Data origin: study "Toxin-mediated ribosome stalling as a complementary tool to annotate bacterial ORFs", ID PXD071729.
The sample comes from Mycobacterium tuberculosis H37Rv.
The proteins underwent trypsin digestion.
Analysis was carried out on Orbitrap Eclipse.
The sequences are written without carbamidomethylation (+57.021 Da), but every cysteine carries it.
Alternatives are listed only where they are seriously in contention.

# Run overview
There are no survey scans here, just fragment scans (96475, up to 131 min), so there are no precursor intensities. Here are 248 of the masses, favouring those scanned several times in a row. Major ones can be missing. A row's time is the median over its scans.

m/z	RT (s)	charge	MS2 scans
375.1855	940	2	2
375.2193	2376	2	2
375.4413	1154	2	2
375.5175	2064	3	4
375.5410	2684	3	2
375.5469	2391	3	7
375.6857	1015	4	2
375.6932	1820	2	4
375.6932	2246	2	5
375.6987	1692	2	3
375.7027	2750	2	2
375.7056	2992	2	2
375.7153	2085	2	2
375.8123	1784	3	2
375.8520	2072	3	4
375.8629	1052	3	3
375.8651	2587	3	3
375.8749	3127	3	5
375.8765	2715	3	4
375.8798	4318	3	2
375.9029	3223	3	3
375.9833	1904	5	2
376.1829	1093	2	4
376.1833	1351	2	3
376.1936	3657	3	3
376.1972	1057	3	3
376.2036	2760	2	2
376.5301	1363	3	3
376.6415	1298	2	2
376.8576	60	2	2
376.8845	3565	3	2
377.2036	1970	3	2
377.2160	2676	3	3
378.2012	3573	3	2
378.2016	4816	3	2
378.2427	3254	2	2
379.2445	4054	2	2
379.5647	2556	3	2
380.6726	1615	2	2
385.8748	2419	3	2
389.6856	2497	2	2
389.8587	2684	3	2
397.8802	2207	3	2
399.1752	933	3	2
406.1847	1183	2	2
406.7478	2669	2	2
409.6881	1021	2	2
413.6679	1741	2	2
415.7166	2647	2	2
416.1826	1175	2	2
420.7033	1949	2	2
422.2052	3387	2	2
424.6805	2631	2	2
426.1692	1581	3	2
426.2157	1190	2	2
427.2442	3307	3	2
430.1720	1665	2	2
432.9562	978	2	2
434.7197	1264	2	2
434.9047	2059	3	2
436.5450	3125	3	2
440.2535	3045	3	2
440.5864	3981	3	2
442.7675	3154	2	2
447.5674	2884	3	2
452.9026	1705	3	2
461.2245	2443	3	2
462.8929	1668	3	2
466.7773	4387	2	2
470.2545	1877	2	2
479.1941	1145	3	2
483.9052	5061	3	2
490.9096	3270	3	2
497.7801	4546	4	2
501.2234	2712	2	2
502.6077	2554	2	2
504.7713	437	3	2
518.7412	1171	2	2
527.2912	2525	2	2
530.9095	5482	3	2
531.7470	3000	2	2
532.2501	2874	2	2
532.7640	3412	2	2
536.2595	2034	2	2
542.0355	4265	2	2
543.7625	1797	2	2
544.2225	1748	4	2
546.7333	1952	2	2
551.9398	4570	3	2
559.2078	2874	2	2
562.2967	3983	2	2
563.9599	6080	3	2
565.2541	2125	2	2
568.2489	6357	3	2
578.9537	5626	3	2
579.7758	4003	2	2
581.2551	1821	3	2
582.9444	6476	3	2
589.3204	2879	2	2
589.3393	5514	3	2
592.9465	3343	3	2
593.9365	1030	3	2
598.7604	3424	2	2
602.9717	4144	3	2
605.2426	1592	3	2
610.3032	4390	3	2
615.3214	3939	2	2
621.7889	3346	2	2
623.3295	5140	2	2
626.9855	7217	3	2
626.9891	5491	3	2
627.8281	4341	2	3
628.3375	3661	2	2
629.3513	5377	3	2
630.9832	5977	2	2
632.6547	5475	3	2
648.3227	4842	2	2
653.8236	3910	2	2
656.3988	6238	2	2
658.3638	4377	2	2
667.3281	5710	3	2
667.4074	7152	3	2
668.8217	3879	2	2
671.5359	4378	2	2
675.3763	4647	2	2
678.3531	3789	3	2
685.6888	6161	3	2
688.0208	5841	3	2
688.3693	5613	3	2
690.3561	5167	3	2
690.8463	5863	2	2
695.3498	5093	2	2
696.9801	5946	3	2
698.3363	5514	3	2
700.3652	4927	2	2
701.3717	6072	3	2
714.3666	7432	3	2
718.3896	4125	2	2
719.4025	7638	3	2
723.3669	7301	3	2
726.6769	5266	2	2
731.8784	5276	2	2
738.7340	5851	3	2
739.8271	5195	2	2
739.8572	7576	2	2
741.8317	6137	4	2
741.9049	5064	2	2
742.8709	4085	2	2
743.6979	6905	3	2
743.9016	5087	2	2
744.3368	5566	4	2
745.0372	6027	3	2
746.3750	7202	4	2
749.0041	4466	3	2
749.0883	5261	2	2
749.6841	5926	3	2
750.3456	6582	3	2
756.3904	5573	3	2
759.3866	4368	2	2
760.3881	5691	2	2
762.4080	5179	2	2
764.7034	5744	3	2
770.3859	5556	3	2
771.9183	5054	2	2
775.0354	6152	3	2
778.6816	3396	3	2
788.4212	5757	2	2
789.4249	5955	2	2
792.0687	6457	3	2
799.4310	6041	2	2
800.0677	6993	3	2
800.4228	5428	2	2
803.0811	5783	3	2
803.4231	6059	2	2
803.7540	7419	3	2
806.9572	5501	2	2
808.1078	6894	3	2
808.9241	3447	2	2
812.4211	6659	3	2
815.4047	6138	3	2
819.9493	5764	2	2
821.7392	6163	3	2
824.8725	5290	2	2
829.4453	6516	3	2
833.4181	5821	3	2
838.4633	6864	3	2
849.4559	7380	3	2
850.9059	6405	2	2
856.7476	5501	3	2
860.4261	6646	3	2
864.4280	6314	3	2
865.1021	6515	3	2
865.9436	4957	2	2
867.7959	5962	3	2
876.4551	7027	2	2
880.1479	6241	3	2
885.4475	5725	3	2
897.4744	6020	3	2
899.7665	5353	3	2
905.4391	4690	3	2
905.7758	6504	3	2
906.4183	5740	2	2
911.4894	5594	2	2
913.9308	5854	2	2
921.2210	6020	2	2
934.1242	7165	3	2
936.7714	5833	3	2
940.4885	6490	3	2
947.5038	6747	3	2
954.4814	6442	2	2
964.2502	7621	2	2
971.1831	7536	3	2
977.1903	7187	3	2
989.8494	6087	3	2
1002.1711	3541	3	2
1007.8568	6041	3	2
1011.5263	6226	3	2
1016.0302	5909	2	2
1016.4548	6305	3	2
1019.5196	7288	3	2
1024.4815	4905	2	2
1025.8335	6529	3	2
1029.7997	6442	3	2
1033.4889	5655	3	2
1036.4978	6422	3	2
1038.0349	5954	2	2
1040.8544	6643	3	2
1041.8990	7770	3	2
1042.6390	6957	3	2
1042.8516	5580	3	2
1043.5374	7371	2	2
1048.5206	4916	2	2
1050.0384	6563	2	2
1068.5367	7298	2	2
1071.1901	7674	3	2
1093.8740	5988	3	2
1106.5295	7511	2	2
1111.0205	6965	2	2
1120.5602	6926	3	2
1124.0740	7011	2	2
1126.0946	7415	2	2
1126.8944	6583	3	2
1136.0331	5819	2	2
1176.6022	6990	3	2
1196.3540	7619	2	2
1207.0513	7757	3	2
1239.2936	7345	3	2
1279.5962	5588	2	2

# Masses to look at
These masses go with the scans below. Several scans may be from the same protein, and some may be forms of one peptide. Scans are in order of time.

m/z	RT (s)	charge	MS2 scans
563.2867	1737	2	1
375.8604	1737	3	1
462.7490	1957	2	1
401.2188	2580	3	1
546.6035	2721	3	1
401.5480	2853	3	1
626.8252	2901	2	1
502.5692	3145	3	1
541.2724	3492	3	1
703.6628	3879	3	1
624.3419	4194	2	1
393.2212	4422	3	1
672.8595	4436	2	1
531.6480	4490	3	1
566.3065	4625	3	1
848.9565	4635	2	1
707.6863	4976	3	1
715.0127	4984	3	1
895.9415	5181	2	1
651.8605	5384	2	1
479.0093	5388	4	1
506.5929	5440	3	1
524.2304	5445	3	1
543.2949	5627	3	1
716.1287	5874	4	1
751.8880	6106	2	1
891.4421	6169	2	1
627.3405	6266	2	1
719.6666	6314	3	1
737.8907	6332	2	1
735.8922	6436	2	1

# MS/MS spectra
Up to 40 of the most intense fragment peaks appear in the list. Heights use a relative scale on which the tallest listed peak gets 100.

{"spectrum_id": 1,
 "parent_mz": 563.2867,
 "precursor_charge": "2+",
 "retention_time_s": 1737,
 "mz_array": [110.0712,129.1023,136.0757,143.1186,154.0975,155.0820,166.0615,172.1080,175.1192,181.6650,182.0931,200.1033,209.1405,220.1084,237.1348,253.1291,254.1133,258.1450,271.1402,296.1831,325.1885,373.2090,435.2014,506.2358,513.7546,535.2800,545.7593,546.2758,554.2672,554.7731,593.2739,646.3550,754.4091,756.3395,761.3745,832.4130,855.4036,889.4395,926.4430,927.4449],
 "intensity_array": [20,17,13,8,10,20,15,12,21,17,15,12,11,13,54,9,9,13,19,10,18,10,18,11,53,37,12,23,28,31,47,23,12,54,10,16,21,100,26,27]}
Assignments: 110.0712: imm H; 175.1192: y1; 209.1405: a2; 237.1348: b2; 513.7546: y10++; 554.7731: precursor-NH3++; 646.3550: y6; 761.3745: y7; 832.4130: y8; 889.4395: y9
Best hit: VHGADGVVTDR (confidence 99%)
Protein: 1,4-alpha-glucan branching enzyme GlgB (glgB, P9WN45)
Apparently also in the isolation window: QAAVYSACQK, 2+, precursor 563.27. Ions: 200.1033: b2; 271.1402: b3; 435.2014: y3; 506.2358: y4; 593.2739: y5; 756.3395: y6; 855.4036: y7; 926.4430: y8

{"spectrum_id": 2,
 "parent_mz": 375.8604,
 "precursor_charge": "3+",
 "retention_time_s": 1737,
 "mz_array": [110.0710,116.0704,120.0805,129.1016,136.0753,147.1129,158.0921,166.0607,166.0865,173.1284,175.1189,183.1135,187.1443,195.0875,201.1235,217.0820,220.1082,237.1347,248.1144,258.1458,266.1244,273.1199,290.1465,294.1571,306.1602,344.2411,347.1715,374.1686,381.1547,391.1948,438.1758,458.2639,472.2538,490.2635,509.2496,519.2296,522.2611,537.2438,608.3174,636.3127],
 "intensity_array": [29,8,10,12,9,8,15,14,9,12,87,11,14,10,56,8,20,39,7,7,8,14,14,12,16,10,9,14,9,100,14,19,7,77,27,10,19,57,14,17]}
Assignments: 110.0710: imm H; 158.0921: y1-NH3; 173.1284: internal VT-CO; 175.1189: y1; 183.1135: internal VT-H2O; 195.0875: internal HG; 201.1235: internal VT; 217.0820: internal TD; 237.1347: b2; 266.1244: internal HGA; 273.1199: y2-NH3; 290.1465: y2; 294.1571: b3; 374.1686: y3-NH3; 381.1547: internal HGAD; 391.1948: y3; 472.2538: y4-H2O; 490.2635: y4; 509.2496: a6; 519.2296: b6-H2O; 537.2438: b6; 608.3174: a7; 636.3127: b7
Best hit: VHGADGVVTDR (confidence 99%)
Protein: 1,4-alpha-glucan branching enzyme GlgB (glgB, P9WN45)

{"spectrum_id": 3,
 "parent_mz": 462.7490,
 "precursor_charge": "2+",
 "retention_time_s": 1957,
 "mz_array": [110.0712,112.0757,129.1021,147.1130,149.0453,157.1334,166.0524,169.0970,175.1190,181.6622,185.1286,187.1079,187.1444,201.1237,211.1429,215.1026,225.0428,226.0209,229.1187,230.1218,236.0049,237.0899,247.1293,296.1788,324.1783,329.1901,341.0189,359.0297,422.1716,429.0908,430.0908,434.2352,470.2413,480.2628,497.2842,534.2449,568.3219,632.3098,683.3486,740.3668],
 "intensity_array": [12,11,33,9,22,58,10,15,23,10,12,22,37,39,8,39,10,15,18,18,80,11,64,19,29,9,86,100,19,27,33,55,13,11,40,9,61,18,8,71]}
Assignments: 157.1334: a2; 175.1190: y1; 185.1286: b2; 497.2842: y4; 568.3219: y5; 683.3486: y6; 740.3668: y7
Best hit: ALGDAPPQR (confidence 99%)
Protein: HTH-type transcriptional regulator MmpR5 (mmpR5, I6Y8F7)

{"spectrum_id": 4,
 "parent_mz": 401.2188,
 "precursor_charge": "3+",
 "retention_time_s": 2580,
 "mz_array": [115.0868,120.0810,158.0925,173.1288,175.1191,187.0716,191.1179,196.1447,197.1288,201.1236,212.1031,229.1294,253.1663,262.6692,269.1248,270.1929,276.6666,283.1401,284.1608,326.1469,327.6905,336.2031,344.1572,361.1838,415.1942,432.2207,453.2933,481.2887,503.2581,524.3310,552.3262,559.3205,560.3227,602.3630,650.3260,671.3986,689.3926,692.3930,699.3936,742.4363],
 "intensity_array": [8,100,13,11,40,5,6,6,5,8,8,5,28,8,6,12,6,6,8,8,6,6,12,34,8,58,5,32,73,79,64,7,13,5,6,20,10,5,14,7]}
Assignments: 120.0810: imm F; 158.0925: y1-NH3; 175.1191: y1; 187.0716: internal GE; 212.1031: internal PN; 253.1663: b2-NH3; 270.1929: b2; 276.6666: b5++; 283.1401: internal PNA; 344.1572: y3-NH3; 361.1838: y3; 415.1942: y4-NH3; 432.2207: y4; 453.2933: a4; 481.2887: b4; 503.2581: y5; 524.3310: a5; 552.3262: b5; 650.3260: y6; 671.3986: a6; 699.3936: b6
Best hit: LRPNAFAAGER (confidence 99%)
Protein: HTH-type transcriptional regulator MmpR5 (mmpR5, I6Y8F7)

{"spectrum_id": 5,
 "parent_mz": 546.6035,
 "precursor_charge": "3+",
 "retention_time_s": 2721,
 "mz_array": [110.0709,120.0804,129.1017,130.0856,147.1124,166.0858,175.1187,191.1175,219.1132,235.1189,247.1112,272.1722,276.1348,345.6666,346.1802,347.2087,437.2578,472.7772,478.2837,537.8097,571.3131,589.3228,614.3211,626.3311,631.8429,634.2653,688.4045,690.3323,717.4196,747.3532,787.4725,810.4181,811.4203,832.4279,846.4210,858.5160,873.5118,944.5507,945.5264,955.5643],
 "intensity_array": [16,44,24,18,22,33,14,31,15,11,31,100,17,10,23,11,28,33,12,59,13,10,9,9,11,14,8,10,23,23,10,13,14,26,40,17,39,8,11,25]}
Assignments: 110.0709: imm H; 175.1187: y1; 345.6666: y6++; 690.3323: y6
Best hit: LTGEHLAPEPAEM[Oxidation]AR (confidence 60%); else another sequence or form (confidence 40%)
Protein: 1,4-alpha-glucan branching enzyme GlgB (glgB, P9WN45), if the peptide is right

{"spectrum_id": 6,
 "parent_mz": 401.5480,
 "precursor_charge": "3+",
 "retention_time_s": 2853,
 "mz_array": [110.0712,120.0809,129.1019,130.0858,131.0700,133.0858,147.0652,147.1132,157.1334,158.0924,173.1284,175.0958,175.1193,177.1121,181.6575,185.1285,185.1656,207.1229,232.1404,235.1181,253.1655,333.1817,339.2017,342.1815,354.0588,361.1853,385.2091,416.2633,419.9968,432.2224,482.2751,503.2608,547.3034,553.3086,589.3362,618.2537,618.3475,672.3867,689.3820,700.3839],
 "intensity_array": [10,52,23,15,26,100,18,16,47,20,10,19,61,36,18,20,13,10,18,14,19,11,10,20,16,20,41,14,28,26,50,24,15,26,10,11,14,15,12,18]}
Against scan 4, this peptide measures about 0.99 Da heavier. Recurring here: that scan's y1, y3, y4 and y5. Moved by the same mass: that scan's b4 to 482.2751, b5 to 553.3086, b6 to 700.3839.
Assignments: 120.0809: imm F; 158.0924: y1-NH3; 175.1193: y1; 253.1655: b2-NH3; 342.1815: b6-NH3++; 361.1853: y3; 432.2224: y4; 482.2751: b4; 503.2608: y5; 553.3086: b5; 672.3867: a6; 700.3839: b6
Best hit: LRPN[Deamidated]AFAAGER (confidence 98%)
Protein: HTH-type transcriptional regulator MmpR5 (mmpR5, I6Y8F7)

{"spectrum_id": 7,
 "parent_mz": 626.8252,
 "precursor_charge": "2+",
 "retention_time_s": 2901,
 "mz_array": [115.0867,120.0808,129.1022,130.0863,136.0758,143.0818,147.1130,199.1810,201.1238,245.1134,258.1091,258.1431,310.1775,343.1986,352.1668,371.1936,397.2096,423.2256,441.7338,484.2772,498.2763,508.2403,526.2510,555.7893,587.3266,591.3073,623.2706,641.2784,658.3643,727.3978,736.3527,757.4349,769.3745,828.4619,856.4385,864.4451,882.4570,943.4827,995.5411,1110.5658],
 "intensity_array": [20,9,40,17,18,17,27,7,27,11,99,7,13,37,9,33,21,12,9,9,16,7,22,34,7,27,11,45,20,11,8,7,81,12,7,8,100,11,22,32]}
Assignments: 115.0867: a2; 129.1022: y1-H2O; 130.0863: y1-NH3; 136.0758: imm Y; 143.0818: b2; 147.1130: y1; 258.1091: b3; 310.1775: y2; 343.1986: a4; 371.1936: b4; 397.2096: y3; 441.7338: y7++; 484.2772: b5; 498.2763: y8++; 508.2403: y4-H2O; 526.2510: y4; 555.7893: y9++; 591.3073: y10++; 623.2706: y5-H2O; 641.2784: y5; 727.3978: b7; 769.3745: y6; 856.4385: b8; 864.4451: y7-H2O; 882.4570: y7; 943.4827: b9; 995.5411: y8; 1110.5658: y9
Best hit: AADILKDESYK (confidence 99%)
Protein: Universal stress protein Rv1636 (Rv1636, P9WFC9)

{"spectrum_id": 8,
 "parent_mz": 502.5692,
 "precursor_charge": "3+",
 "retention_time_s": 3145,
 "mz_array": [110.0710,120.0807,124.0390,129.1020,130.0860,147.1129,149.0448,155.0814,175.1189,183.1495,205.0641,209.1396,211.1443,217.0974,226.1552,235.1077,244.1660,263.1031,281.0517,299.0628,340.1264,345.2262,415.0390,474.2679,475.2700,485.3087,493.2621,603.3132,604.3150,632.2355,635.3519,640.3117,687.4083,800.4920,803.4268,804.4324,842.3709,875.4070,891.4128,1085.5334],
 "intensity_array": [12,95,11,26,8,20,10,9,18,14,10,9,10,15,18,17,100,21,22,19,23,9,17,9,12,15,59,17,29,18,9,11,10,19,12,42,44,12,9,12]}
Assignments: 110.0710: imm H; 120.0807: imm F; 129.1020: y1-H2O; 130.0860: y1-NH3; 147.1129: y1; 226.1552: y2-H2O; 235.1077: a2; 244.1660: y2; 263.1031: b2; 340.1264: internal HSD; 640.3117: internal PLYEH; 1085.5334: y9
Best hit: FDGTPLYEHSDPK (confidence 90%)
Protein: 1,4-alpha-glucan branching enzyme GlgB (glgB, P9WN45)
Apparently also in the isolation window: QASLEELGR, 2+, precursor 501.76. Ions: 175.1189: y1; 345.2262: y3; 474.2679: y4; 603.3132: y5; 803.4268: y7

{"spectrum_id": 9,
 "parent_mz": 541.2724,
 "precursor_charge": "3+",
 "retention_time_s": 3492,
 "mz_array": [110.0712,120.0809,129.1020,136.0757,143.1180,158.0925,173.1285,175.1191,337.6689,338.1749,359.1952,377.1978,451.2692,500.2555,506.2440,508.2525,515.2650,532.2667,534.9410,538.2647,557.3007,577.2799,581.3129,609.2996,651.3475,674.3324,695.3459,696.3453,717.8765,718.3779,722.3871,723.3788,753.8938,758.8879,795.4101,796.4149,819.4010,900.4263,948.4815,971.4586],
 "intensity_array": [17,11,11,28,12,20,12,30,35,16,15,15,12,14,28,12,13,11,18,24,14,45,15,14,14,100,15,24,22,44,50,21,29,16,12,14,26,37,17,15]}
Assignments: 110.0712: imm H; 158.0925: y1-NH3; 175.1191: y1; 337.6689: y6++; 377.1978: y3; 506.2440: y4; 538.2647: b5; 577.2799: y5; 651.3475: b6; 674.3324: y6; 722.3871: b7; 900.4263: y8; 948.4815: b9; 971.4586: y9
Best hit: LTGEHLAPEPAEMAR (confidence 99%)
Protein: 1,4-alpha-glucan branching enzyme GlgB (glgB, P9WN45)

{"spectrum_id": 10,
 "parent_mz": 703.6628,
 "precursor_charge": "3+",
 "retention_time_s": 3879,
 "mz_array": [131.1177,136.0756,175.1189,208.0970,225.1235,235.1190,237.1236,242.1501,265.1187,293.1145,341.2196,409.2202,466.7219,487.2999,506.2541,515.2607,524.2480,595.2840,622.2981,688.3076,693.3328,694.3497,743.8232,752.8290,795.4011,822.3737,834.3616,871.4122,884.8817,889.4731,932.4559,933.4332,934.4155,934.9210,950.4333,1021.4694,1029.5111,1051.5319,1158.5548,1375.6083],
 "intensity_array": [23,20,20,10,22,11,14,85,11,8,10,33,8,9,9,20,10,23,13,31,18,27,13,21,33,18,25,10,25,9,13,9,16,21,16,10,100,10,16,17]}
Assignments: 136.0756: imm Y; 175.1189: y1; 225.1235: b2-NH3; 235.1190: internal PH; 237.1236: internal TY-CO; 242.1501: b2; 265.1187: internal TY; 293.1145: internal YE; 341.2196: b3; 409.2202: y3; 506.2541: y9-H2O++; 515.2607: y9++; 524.2480: y4; 595.2840: y5; 688.3076: y12++; 694.3497: y6; 743.8232: y13-H2O++; 752.8290: y13++; 795.4011: y7; 834.3616: y14++; 884.8817: y15++; 932.4559: y8; 934.4155: y16++; 934.9210: y16++ isotope; 1029.5111: y9; 1158.5548: y10; 1375.6083: y12
Best hit: LQVTYEGCEPHTVADAYR (confidence 99%)
Protein: 1,4-alpha-glucan branching enzyme GlgB (glgB, P9WN45)

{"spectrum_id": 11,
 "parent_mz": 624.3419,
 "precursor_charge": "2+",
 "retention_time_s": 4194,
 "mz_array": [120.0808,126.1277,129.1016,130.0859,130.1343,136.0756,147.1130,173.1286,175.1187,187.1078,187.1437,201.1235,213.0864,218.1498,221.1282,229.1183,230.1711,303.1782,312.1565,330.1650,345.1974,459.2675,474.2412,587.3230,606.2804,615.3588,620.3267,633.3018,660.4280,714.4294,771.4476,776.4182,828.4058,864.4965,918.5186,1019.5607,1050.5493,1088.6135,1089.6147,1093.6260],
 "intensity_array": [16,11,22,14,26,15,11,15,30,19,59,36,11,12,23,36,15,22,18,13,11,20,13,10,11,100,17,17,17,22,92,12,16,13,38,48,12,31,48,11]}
Assignments: 120.0808: imm F; 175.1187: y1; 201.1235: a2; 229.1183: b2; 312.1565: b3-H2O; 330.1650: b3; 459.2675: y4; 615.3588: y6; 714.4294: y7; 771.4476: y8; 918.5186: y9; 1019.5607: y10
Best hit: VETFGVGVGQVR (confidence 99%)
Protein: Possible D-xylulose kinase XylB (Xylulokinase) (Xylulose kinase) (xylB, I6Y4K0)

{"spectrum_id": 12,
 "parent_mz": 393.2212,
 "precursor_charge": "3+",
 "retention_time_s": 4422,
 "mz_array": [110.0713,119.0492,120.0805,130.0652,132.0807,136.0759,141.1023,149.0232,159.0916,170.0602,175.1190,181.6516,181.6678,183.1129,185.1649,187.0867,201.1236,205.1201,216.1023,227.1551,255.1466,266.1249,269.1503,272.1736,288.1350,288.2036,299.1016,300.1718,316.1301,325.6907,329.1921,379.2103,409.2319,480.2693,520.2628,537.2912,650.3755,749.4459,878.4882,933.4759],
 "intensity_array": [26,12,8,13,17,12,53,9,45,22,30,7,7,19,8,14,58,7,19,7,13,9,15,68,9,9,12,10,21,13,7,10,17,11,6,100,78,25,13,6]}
Assignments: 110.0713: imm H; 159.0916: imm W; 175.1190: y1; 205.1201: y3++; 255.1466: y2-NH3; 266.1249: internal GAH; 269.1503: y5++; 272.1736: y2; 288.1350: internal WE-CO; 300.1718: b2; 316.1301: internal WE; 325.6907: y6++; 379.2103: internal LGAH; 409.2319: y3; 480.2693: y4; 520.2628: y5-NH3; 537.2912: y5; 650.3755: y6; 749.4459: y7; 878.4882: y8
Best hit: LWEVLGAHPR (confidence 99%)
Protein: 1,4-alpha-glucan branching enzyme GlgB (glgB, P9WN45)

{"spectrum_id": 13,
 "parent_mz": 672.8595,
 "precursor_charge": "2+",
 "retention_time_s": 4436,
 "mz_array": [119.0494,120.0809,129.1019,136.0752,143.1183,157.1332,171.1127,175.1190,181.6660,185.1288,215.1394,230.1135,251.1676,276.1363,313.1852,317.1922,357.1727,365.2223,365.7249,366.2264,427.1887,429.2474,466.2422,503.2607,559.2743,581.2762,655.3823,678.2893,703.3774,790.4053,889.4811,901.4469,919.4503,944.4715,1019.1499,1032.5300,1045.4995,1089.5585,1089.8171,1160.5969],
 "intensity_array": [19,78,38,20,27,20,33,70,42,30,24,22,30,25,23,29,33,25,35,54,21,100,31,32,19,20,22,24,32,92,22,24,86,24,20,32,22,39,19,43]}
Assignments: 157.1332: a2; 175.1190: y1; 185.1288: b2; 313.1852: b4; 317.1922: y3; 503.2607: y5; 703.3774: y7; 790.4053: y8; 901.4469: y9-H2O; 919.4503: y9; 1032.5300: y10; 1089.5585: y11; 1160.5969: y12
Best hit: LAAGLESSIADAAR (confidence 99%)
Protein: Possible D-xylulose kinase XylB (Xylulokinase) (Xylulose kinase) (xylB, I6Y4K0)

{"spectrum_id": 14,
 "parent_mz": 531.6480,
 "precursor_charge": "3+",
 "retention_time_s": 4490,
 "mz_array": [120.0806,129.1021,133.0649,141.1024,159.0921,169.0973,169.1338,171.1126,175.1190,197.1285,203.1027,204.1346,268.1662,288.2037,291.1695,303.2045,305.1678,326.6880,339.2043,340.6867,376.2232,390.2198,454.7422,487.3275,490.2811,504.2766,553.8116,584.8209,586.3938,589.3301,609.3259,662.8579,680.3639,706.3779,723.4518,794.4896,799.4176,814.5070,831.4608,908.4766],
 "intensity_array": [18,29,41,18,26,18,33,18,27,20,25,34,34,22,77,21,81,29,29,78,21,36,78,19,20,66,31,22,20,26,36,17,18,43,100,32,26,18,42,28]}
Assignments: 120.0806: imm F; 129.1021: y1-H2O; 171.1126: internal AV; 204.1346: y2; 303.2045: y3; 305.1678: b5++; 340.6867: b6++; 390.2198: b7++; 454.7422: b8++; 487.3275: y5; 504.2766: b9++; 553.8116: b10++; 586.3938: y6; 589.3301: b11++; 609.3259: b5; 680.3639: b6; 814.5070: y8; 908.4766: b8
Best hit: AFRPHAVEVVALVGK (confidence 99%)
Protein: 1,4-alpha-glucan branching enzyme GlgB (glgB, P9WN45)

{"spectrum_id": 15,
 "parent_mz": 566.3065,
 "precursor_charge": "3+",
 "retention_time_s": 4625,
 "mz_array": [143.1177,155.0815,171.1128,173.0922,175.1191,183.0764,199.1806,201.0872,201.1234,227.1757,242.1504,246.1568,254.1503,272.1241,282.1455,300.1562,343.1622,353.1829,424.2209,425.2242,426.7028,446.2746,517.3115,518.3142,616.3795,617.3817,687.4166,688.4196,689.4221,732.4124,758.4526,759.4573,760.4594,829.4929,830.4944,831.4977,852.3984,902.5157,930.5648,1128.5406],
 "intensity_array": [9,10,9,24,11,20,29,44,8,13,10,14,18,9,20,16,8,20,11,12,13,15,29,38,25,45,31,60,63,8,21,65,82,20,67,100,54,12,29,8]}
Assignments: 175.1191: y1; 199.1806: a2; 227.1757: b2; 246.1568: y2; 426.7028: y7++; 852.3984: y7; 1128.5406: y9
Best hit: LIIASAYLPQHEDAR (confidence 90%)
Protein: Universal stress protein Rv1636 (Rv1636, P9WFC9)
Apparently also in the isolation window: EAVAAAVAASLR, 2+, precursor 564.82. Ions: 201.0872: b2; 300.1562: b3; 446.2746: y4; 517.3115: y5; 616.3795: y6; 687.4166: y7; 758.4526: y8; 829.4929: y9

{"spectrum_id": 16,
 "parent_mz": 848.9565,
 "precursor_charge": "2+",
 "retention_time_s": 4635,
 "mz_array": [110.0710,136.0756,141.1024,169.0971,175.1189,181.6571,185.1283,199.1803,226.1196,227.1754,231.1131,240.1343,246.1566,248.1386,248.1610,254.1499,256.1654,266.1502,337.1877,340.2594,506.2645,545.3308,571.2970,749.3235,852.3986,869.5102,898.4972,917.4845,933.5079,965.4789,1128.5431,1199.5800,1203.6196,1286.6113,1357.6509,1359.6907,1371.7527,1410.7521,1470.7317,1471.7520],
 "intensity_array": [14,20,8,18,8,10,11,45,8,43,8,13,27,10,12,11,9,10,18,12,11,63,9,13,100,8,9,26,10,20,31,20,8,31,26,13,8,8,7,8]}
Same neutral mass as scan 15, at another charge and at about the same time. Recurring here: scan 15's b2, y1, y2, y7 and y9.
Assignments: 110.0710: imm H; 136.0756: imm Y; 175.1189: y1; 185.1283: internal IA; 199.1803: a2; 226.1196: internal PQ; 227.1754: b2; 246.1566: y2; 340.2594: b3; 852.3986: y7; 965.4789: y8; 1128.5431: y9; 1199.5800: y10; 1286.6113: y11; 1357.6509: y12; 1470.7317: y13
Best hit: LIIASAYLPQHEDAR (confidence 99%)
Protein: Universal stress protein Rv1636 (Rv1636, P9WFC9)

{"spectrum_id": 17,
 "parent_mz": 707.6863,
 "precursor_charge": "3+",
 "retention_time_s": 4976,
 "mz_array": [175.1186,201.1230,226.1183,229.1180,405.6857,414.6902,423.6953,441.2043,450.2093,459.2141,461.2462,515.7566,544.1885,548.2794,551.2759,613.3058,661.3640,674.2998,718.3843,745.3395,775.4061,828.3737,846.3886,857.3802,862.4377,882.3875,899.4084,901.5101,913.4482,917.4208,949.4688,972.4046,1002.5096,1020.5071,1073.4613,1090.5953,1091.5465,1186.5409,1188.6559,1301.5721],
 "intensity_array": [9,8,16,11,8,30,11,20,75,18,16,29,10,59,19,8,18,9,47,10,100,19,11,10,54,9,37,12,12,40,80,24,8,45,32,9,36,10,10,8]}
Assignments: 175.1186: y1; 201.1230: internal IS; 461.2462: y4; 544.1885: b5-NH3; 548.2794: y5; 661.3640: y6; 674.2998: b6; 718.3843: y7; 745.3395: b7; 775.4061: y8; 828.3737: b8-H2O; 846.3886: b8; 862.4377: y9; 899.4084: b9-H2O; 917.4208: b9; 949.4688: y10; 1020.5071: y11; 1091.5465: y12
Best hit: QSSEELATALAASSGGISTNAR (confidence 99%)
Protein: HTH-type transcriptional regulator MmpR5 (mmpR5, I6Y8F7)

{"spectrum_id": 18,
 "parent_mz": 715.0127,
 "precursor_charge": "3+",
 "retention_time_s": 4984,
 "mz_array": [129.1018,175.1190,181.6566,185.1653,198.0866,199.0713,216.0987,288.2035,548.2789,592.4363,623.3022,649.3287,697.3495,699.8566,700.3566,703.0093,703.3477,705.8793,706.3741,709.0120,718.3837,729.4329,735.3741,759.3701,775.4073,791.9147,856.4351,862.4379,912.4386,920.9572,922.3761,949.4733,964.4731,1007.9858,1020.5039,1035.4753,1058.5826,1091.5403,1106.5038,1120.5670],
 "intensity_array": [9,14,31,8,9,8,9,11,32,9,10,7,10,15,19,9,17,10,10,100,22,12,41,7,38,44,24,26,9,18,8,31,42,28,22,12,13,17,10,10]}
Assignments: none made
Best hit: unidentified

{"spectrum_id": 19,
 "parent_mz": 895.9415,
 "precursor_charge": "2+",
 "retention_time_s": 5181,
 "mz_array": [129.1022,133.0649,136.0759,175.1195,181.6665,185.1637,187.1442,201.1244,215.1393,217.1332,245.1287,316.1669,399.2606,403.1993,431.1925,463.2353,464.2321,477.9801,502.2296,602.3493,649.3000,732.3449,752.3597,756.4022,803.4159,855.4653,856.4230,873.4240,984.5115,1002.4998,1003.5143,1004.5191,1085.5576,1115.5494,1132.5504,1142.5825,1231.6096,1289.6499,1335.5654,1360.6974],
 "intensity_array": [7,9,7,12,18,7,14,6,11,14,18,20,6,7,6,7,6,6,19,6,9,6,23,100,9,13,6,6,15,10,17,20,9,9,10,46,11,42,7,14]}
Assignments: 175.1195: y1; 217.1332: internal PF-CO; 245.1287: internal PF; 316.1669: internal PFA; 403.1993: a4; 431.1925: b4; 463.2353: internal PFAF; 502.2296: b5; 649.3000: b6; 756.4022: y7; 855.4653: y8; 984.5115: y9; 1085.5576: y10; 1142.5825: y11; 1289.6499: y12; 1360.6974: y13
Best hit: ADPFAFGTEVPPQTASR (confidence 99%)
Protein: 1,4-alpha-glucan branching enzyme GlgB (glgB, P9WN45)

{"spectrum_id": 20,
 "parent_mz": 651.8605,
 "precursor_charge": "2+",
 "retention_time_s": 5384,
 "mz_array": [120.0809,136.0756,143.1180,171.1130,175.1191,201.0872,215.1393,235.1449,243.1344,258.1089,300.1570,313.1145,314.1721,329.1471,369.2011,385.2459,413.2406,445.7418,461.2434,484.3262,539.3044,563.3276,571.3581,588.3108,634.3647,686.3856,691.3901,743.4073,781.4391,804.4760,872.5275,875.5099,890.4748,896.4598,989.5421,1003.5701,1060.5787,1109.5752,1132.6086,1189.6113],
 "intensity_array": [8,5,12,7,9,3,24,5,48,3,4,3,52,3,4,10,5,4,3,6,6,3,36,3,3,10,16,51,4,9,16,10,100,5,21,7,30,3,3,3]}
Assignments: 120.0809: imm F; 143.1180: a2; 171.1130: b2; 175.1191: y1; 300.1570: b3; 563.3276: y5; 634.3647: y6; 691.3901: y7; 804.4760: y8; 875.5099: y9; 1003.5701: y11; 1132.6086: y12
Best hit: VAEGAALGAAFLGR (confidence 95%)
Protein: Possible D-xylulose kinase XylB (Xylulokinase) (Xylulose kinase) (xylB, I6Y4K0)
Apparently also in the isolation window: LEAVFGDSPLVR, 2+, precursor 651.86. Ions: 243.1344: b2; 314.1721: b3; 413.2406: b4; 484.3262: y4; 571.3581: y5; 686.3856: y6; 743.4073: y7; 890.4748: y8; 989.5421: y9; 1060.5787: y10

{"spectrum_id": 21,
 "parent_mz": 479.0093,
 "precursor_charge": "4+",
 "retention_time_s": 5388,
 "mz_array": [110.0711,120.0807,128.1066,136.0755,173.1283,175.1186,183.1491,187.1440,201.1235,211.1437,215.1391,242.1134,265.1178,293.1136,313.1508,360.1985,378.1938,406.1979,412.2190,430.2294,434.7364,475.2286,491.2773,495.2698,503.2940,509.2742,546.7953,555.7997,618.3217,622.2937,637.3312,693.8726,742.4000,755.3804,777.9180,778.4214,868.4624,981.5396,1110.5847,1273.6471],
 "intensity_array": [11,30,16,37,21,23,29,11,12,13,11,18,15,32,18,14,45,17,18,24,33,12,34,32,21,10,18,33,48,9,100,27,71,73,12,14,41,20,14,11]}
Assignments: 110.0711: imm H; 136.0755: imm Y; 173.1283: a2; 175.1186: y1; 183.1491: internal PI-CO; 201.1235: b2; 211.1437: internal PI; 265.1178: internal YE-CO; 293.1136: internal YE; 378.1938: y6++; 406.1979: internal IYE; 412.2190: b5-H2O; 430.2294: b5; 434.7364: y7++; 491.2773: y8++; 495.2698: y12+++; 503.2940: y4; 509.2742: b6-H2O; 546.7953: y9-H2O++; 555.7997: y9++; 618.3217: y5; 637.3312: y10++; 693.8726: y11++; 742.4000: y12++; 755.3804: y6; 777.9180: y13++; 778.4214: y13++ isotope; 868.4624: y7; 981.5396: y8; 1110.5847: y9; 1273.6471: y10
Best hit: VTGTAPIYEILHDAKER (confidence 99%)
Protein: Universal stress protein Rv1636 (Rv1636, P9WFC9)

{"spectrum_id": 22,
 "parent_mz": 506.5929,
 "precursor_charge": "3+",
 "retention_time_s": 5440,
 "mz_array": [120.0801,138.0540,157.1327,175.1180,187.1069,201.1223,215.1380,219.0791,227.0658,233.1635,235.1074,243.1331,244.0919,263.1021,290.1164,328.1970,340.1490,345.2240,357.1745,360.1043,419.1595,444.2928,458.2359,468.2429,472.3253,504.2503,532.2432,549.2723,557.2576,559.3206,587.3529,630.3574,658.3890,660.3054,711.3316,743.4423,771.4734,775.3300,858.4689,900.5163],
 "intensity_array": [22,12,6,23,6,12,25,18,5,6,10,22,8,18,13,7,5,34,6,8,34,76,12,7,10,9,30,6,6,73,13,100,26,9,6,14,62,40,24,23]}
Assignments: 175.1180: y1; 219.0791: b2; 244.0919: internal QD; 290.1164: b3; 328.1970: y3-NH3; 345.2240: y3; 357.1745: internal LQD; 419.1595: b4; 444.2928: y4; 468.2429: b5-CH4SO; 504.2503: a5; 532.2432: b5; 559.3206: y5; 630.3574: y6; 660.3054: b6; 711.3316: b7-CH4SO; 743.4423: y7; 775.3300: b7; 858.4689: y8
Best hit: AM[Oxidation]AELQDLADVGLR (confidence 99%)
Protein: HTH-type transcriptional regulator MmpR5 (mmpR5, I6Y8F7)
Apparently also in the isolation window: IELADIALR, 2+, precursor 507.30. Ions: 243.1331: b2; 472.3253: y4; 587.3529: y5; 658.3890: y6; 771.4734: y7; 900.5163: y8

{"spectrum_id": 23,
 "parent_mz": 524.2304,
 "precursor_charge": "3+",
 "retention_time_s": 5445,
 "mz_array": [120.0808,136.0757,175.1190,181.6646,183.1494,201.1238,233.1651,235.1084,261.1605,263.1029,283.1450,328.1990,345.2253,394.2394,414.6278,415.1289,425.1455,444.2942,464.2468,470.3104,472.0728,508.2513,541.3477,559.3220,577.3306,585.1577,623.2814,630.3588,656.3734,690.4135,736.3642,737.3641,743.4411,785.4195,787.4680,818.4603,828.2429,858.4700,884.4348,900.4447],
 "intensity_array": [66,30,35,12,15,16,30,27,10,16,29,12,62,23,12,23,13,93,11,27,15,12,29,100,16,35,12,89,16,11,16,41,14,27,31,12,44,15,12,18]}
Compared with scan 22, the neutral mass is about 52.91 Da heavier. Recurring here: scan 22's y1, y3, y4, y5, y6, y7 and y8. Moved by the same mass: scan 22's b4 to 472.0728, b5 to 585.1577, b7 to 828.2429.
Assignments: 175.1190: y1; 328.1990: y3-NH3; 345.2253: y3; 444.2942: y4; 472.0728: b4; 559.3220: y5; 585.1577: b5; 630.3588: y6; 743.4411: y7; 828.2429: b7; 858.4700: y8
Best hit: AM[Oxidation]AELQDLADVGLR with an iron(III) ion in place of three protons (+52.911 Da); the site is not settled (confidence 90%)
Protein: HTH-type transcriptional regulator MmpR5 (mmpR5, I6Y8F7)

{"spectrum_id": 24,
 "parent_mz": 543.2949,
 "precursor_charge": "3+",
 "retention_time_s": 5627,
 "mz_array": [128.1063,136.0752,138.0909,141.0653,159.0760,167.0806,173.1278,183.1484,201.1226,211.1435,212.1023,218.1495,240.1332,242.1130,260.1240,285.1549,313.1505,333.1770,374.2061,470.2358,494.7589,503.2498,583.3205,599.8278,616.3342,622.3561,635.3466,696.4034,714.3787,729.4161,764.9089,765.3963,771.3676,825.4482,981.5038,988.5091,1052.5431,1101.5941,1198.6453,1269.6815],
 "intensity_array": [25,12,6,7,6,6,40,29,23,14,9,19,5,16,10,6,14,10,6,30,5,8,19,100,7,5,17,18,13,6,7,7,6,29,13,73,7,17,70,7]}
Relative to scan 21, this peptide measures about 285.15 Da lighter. The peaks in common include that scan's b2. Moved by the same mass: that scan's y4 to 218.1495 (y2 here), y5 to 333.1770 (y3 here), y6 to 470.2358 (y4 here), y7 to 583.3205 (y5 here), y8 to 696.4034 (y6 here).
Assignments: 136.0752: imm Y; 141.0653: internal TG-H2O; 159.0760: internal TG; 173.1278: a2; 183.1484: internal PI-CO; 201.1226: b2; 211.1435: internal PI; 218.1495: y2; 240.1332: b3-H2O; 242.1130: internal TGT-H2O; 260.1240: internal TGT; 333.1770: y3; 374.2061: internal PIY; 470.2358: y4; 494.7589: y8++; 503.2498: internal PIYE; 583.3205: y5; 599.8278: y10++; 616.3342: internal PIYEI; 622.3561: b7-H2O; 635.3466: y11++; 696.4034: y6; 714.3787: y13++; 729.4161: internal PIYEIL; 764.9089: y14++; 825.4482: y7; 988.5091: y8; 1101.5941: y9; 1198.6453: y10; 1269.6815: y11
Best hit: VTGTAPIYEILHDAK (confidence 99%)
Protein: Universal stress protein Rv1636 (Rv1636, P9WFC9)

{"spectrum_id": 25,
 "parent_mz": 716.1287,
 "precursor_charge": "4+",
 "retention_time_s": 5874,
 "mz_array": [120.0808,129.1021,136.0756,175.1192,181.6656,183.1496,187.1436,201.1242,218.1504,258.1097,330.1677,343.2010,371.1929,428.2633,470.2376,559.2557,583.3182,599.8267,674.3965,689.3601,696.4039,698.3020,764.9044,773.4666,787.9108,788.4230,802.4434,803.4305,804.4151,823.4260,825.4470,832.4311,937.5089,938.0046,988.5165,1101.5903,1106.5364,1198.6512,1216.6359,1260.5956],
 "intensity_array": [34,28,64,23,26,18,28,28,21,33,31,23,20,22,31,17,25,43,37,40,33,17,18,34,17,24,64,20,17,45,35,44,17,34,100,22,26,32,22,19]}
Compared with scan 24, this peptide measures about 1233.62 Da heavier. Recurring here: that scan's y5, y6, y7, y8, y9, y10, y10++ and y14++.
Assignments: 129.1021: y1-H2O; 136.0756: imm Y; 201.1242: y2-NH3; 218.1504: y2; 258.1097: b3; 371.1929: b4; 470.2376: y4; 583.3182: y5; 599.8267: y10++; 696.4039: y6; 764.9044: y14++; 787.9108: b15-H2O++; 823.4260: b16-H2O++; 825.4470: y7; 832.4311: b16++; 937.5089: b18++; 938.0046: b18++ isotope; 988.5165: y8; 1101.5903: y9; 1106.5364: b10; 1198.6512: y10
Best hit: AADILKDESYKVTGTAPIYEILHDAK (confidence 90%)
Protein: Universal stress protein Rv1636 (Rv1636, P9WFC9)
Apparently also in the isolation window: RLVDLSDAGM[Oxidation]EGIVFVGVPR, 3+, precursor 716.05. Ions: 175.1192: y1; 428.2633: y4; 674.3965: y6; 773.4666: y7; 1260.5956: b12

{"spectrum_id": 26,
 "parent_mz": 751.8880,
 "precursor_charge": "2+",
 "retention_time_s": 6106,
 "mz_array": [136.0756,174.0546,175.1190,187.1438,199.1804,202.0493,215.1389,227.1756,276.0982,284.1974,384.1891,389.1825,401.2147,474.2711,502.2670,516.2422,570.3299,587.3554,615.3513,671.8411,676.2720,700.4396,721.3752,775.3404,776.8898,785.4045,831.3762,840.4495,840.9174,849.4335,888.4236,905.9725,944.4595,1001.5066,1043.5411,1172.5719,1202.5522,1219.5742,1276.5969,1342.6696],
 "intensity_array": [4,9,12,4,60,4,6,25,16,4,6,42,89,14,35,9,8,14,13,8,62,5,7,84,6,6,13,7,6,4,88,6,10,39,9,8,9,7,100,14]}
Assignments: 175.1190: y1; 199.1804: a2; 227.1756: b2; 276.0982: internal GW[Dioxidation]; 284.1974: b3; 384.1891: y3-NH3; 389.1825: internal LGW[Dioxidation]; 401.2147: y3; 474.2711: a4; 502.2670: b4; 516.2422: y4; 587.3554: a5; 615.3513: b5; 676.2720: y5; 775.3404: y6; 888.4236: y7; 1001.5066: y8; 1202.5522: y9-NH3; 1219.5742: y9; 1276.5969: y10
Best hit: LLGW[Dioxidation]LLVCDPER (confidence 90%)
Protein: HTH-type transcriptional regulator MmpR5 (mmpR5, I6Y8F7)

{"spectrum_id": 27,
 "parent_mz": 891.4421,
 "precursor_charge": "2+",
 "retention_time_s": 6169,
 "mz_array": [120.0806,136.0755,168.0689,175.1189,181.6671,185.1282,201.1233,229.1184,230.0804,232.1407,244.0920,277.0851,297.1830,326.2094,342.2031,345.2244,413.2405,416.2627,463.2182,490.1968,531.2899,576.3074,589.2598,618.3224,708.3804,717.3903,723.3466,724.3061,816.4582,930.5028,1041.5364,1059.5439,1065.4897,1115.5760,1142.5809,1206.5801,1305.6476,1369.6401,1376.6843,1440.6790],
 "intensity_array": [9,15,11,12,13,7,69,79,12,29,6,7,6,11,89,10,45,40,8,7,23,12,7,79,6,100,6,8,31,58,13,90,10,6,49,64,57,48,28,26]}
Assignments: 136.0755: imm Y; 175.1189: y1; 185.1282: internal LA; 201.1233: a2; 229.1184: b2; 232.1407: y2; 244.0920: internal EN; 277.0851: internal M[Oxidation]E; 342.2031: b3; 345.2244: y3; 413.2405: b4; 416.2627: y4; 490.1968: internal M[Oxidation]ENV; 531.2899: y5; 576.3074: b5; 618.3224: y6; 717.3903: y7; 816.4582: y8; 930.5028: y9; 1041.5364: y10-H2O; 1059.5439: y10; 1065.4897: b9; 1142.5809: y11-CH4SO; 1206.5801: y11; 1305.6476: y12-CH4SO; 1369.6401: y12; 1376.6843: y13-CH4SO; 1440.6790: y13
Best hit: DLLAYM[Oxidation]ENVVSDALGR (confidence 99%)
Protein: HTH-type transcriptional regulator MmpR5 (mmpR5, I6Y8F7)

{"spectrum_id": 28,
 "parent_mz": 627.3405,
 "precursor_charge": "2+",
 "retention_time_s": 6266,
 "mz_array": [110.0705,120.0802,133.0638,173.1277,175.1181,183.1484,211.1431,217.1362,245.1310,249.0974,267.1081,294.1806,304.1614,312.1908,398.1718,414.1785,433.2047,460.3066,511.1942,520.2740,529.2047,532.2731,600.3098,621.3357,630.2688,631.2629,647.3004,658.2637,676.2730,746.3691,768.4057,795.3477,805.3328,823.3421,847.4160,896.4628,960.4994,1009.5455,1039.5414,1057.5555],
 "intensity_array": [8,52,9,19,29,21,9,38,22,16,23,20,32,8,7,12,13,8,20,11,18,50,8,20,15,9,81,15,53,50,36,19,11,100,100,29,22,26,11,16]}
Assignments: 120.0802: imm F; 175.1181: y1; 217.1362: a2; 245.1310: b2; 304.1614: y2; 621.3357: y5; 768.4057: y6; 896.4628: y7; 1009.5455: y8
Best hit: MLIQFGFIER (confidence 99%)
Protein: HTH-type transcriptional regulator MmpR5 (mmpR5, I6Y8F7)
Apparently also in the isolation window: EHFDFFPLTVDVEER, 3+, precursor 627.30. Ions: 267.1081: b2; 414.1785: b3; 433.2047: y3; 529.2047: b4; 532.2731: y4; 647.3004: y5; 676.2730: b5; 746.3691: y6; 823.3421: b6; 847.4160: y7; 960.4994: y8; 1057.5555: y9

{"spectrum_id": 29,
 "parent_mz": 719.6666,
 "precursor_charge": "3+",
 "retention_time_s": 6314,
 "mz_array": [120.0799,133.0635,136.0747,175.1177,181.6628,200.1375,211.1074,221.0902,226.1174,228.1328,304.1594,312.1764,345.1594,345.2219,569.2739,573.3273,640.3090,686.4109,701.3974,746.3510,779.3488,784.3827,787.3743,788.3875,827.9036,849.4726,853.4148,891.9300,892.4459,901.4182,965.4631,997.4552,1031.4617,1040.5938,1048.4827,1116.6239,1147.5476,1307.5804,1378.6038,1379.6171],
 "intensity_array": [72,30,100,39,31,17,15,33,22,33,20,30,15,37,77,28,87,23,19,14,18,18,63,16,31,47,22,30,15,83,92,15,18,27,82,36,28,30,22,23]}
Assignments: 120.0799: imm F; 136.0747: imm Y; 175.1177: y1; 221.0902: b2; 312.1764: y2; 569.2739: y5; 640.3090: y6; 746.3510: y13++; 779.3488: b8; 787.3743: y7; 901.4182: y8; 997.4552: y19++; 1031.4617: y9-NH3; 1048.4827: y9; 1147.5476: y10; 1307.5804: y11; 1378.6038: y12; 1379.6171: y12 isotope
Best hit: YGSDGSVLACVFNFAGAEHR (confidence 99%)
Protein: 1,4-alpha-glucan branching enzyme GlgB (glgB, P9WN45)

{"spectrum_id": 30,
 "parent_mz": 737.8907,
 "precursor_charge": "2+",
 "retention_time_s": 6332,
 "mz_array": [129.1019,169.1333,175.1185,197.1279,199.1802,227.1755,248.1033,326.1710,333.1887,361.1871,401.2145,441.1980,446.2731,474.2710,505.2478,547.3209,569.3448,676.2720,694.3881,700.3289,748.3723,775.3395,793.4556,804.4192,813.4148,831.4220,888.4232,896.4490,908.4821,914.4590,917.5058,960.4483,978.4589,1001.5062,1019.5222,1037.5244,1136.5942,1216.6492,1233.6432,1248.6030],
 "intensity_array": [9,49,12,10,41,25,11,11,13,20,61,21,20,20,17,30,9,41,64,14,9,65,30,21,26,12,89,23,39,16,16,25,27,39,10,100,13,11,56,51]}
Compared with scan 26, this peptide measures about 27.99 Da lighter. Shared peaks include that scan's b2, y1, y3, y5, y6, y7 and y8. Moved by the same mass: that scan's b4 to 474.2710, y10 to 1248.6030.
Assignments: 175.1185: y1; 199.1802: a2; 227.1755: b2; 361.1871: internal LGW[Trp->Kynurenin]; 401.2145: y3; 446.2731: a4; 474.2710: b4; 569.3448: b5-H2O; 676.2720: y5; 775.3395: y6; 888.4232: y7; 1001.5062: y8; 1248.6030: y10
Best hit: LLGW[Trp->Kynurenin]LLVCDPER (confidence 90%)
Protein: HTH-type transcriptional regulator MmpR5 (mmpR5, I6Y8F7)

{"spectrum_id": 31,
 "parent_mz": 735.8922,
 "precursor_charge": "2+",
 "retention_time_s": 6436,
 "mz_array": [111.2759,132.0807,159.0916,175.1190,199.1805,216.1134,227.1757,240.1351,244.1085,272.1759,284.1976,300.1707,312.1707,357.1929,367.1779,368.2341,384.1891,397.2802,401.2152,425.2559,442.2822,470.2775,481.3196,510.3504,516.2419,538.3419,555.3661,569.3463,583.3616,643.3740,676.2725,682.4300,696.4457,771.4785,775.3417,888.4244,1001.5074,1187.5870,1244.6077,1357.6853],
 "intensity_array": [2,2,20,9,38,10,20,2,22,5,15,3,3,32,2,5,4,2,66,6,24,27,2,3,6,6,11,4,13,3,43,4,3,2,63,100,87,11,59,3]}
Relative to scan 30, the neutral mass is about 4.00 Da lighter. Shared peaks include scan 30's b2, y1, y3, y5, y6, y7 and y8. Moved by the same mass: that scan's b4 to 470.2775, y10 to 1244.6077.
Assignments: 159.0916: imm W; 175.1190: y1; 199.1805: a2; 216.1134: internal GW-CO; 227.1757: b2; 244.1085: internal GW; 272.1759: internal WL-CO; 284.1976: b3; 300.1707: internal WL; 357.1929: internal LGW; 384.1891: y3-NH3; 401.2152: y3; 442.2822: a4; 470.2775: b4; 516.2419: y4; 555.3661: a5; 583.3616: b5; 676.2725: y5; 696.4457: b6; 775.3417: y6; 888.4244: y7; 1001.5074: y8; 1187.5870: y9; 1244.6077: y10; 1357.6853: y11
Best hit: LLGWLLVCDPER (confidence 99%)
Protein: HTH-type transcriptional regulator MmpR5 (mmpR5, I6Y8F7)

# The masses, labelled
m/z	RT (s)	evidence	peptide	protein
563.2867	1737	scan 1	VHGADGVVTDR	glgB
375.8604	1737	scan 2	VHGADGVVTDR	glgB
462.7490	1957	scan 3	ALGDAPPQR	mmpR5
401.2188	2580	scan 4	LRPNAFAAGER	mmpR5
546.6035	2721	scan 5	LTGEHLAPEPAEM[Oxidation]AR (uncertain)	glgB, if the peptide is right
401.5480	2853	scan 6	LRPN[Deamidated]AFAAGER	mmpR5
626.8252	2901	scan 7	AADILKDESYK	Rv1636
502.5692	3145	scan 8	FDGTPLYEHSDPK	glgB
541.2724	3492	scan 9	LTGEHLAPEPAEMAR	glgB
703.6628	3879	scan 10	LQVTYEGCEPHTVADAYR	glgB
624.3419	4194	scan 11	VETFGVGVGQVR	xylB
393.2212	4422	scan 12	LWEVLGAHPR	glgB
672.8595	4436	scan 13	LAAGLESSIADAAR	xylB
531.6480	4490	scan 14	AFRPHAVEVVALVGK	glgB
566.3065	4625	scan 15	LIIASAYLPQHEDAR	Rv1636
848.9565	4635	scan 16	LIIASAYLPQHEDAR	Rv1636
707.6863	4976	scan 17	QSSEELATALAASSGGISTNAR	mmpR5
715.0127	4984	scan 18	unassigned	-
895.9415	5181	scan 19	ADPFAFGTEVPPQTASR	glgB
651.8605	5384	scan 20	VAEGAALGAAFLGR	xylB
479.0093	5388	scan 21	VTGTAPIYEILHDAKER	Rv1636
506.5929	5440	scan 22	AM[Oxidation]AELQDLADVGLR	mmpR5
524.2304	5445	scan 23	AM[Oxidation]AELQDLADVGLR, carrying an iron(III) ion in place of three protons (+52.911 Da) at an undetermined site	mmpR5
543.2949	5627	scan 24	VTGTAPIYEILHDAK	Rv1636
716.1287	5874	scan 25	AADILKDESYKVTGTAPIYEILHDAK	Rv1636
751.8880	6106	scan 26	LLGW[Dioxidation]LLVCDPER	mmpR5
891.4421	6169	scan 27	DLLAYM[Oxidation]ENVVSDALGR	mmpR5
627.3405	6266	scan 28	MLIQFGFIER	mmpR5
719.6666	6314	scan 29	YGSDGSVLACVFNFAGAEHR	glgB
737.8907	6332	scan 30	LLGW[Trp->Kynurenin]LLVCDPER	mmpR5
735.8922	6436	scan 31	LLGWLLVCDPER	mmpR5

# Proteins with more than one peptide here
- Scans 1, 2, 8, 9, 10, 12, 14, 19 and 29: 8 peptides of 1,4-alpha-glucan branching enzyme GlgB (glgB, P9WN45). These scans cover residues 7-21, 47-61, 88-105, 126-135, 201-228, 357-369 and 649-668 of its 731 residues. Scan 5 may belong here too.
- Scans 3, 4, 6, 17, 22, 23, 26, 27, 28, 30 and 31: 7 peptides of HTH-type transcriptional regulator MmpR5 (mmpR5, I6Y8F7). These scans cover residues 39-82, 95-105, 110-132 and 141-156 of its 165 residues.
- Scans 7, 15, 16, 21, 24 and 25: 5 peptides of Universal stress protein Rv1636 (Rv1636, P9WFC9). These scans cover residues 34-76 of its 146 residues.
- Scans 11, 13 and 20: 3 peptides of Possible D-xylulose kinase XylB (Xylulokinase) (Xylulose kinase) (xylB, I6Y4K0). These scans cover residues 191-202 and 387-414 of its 448 residues.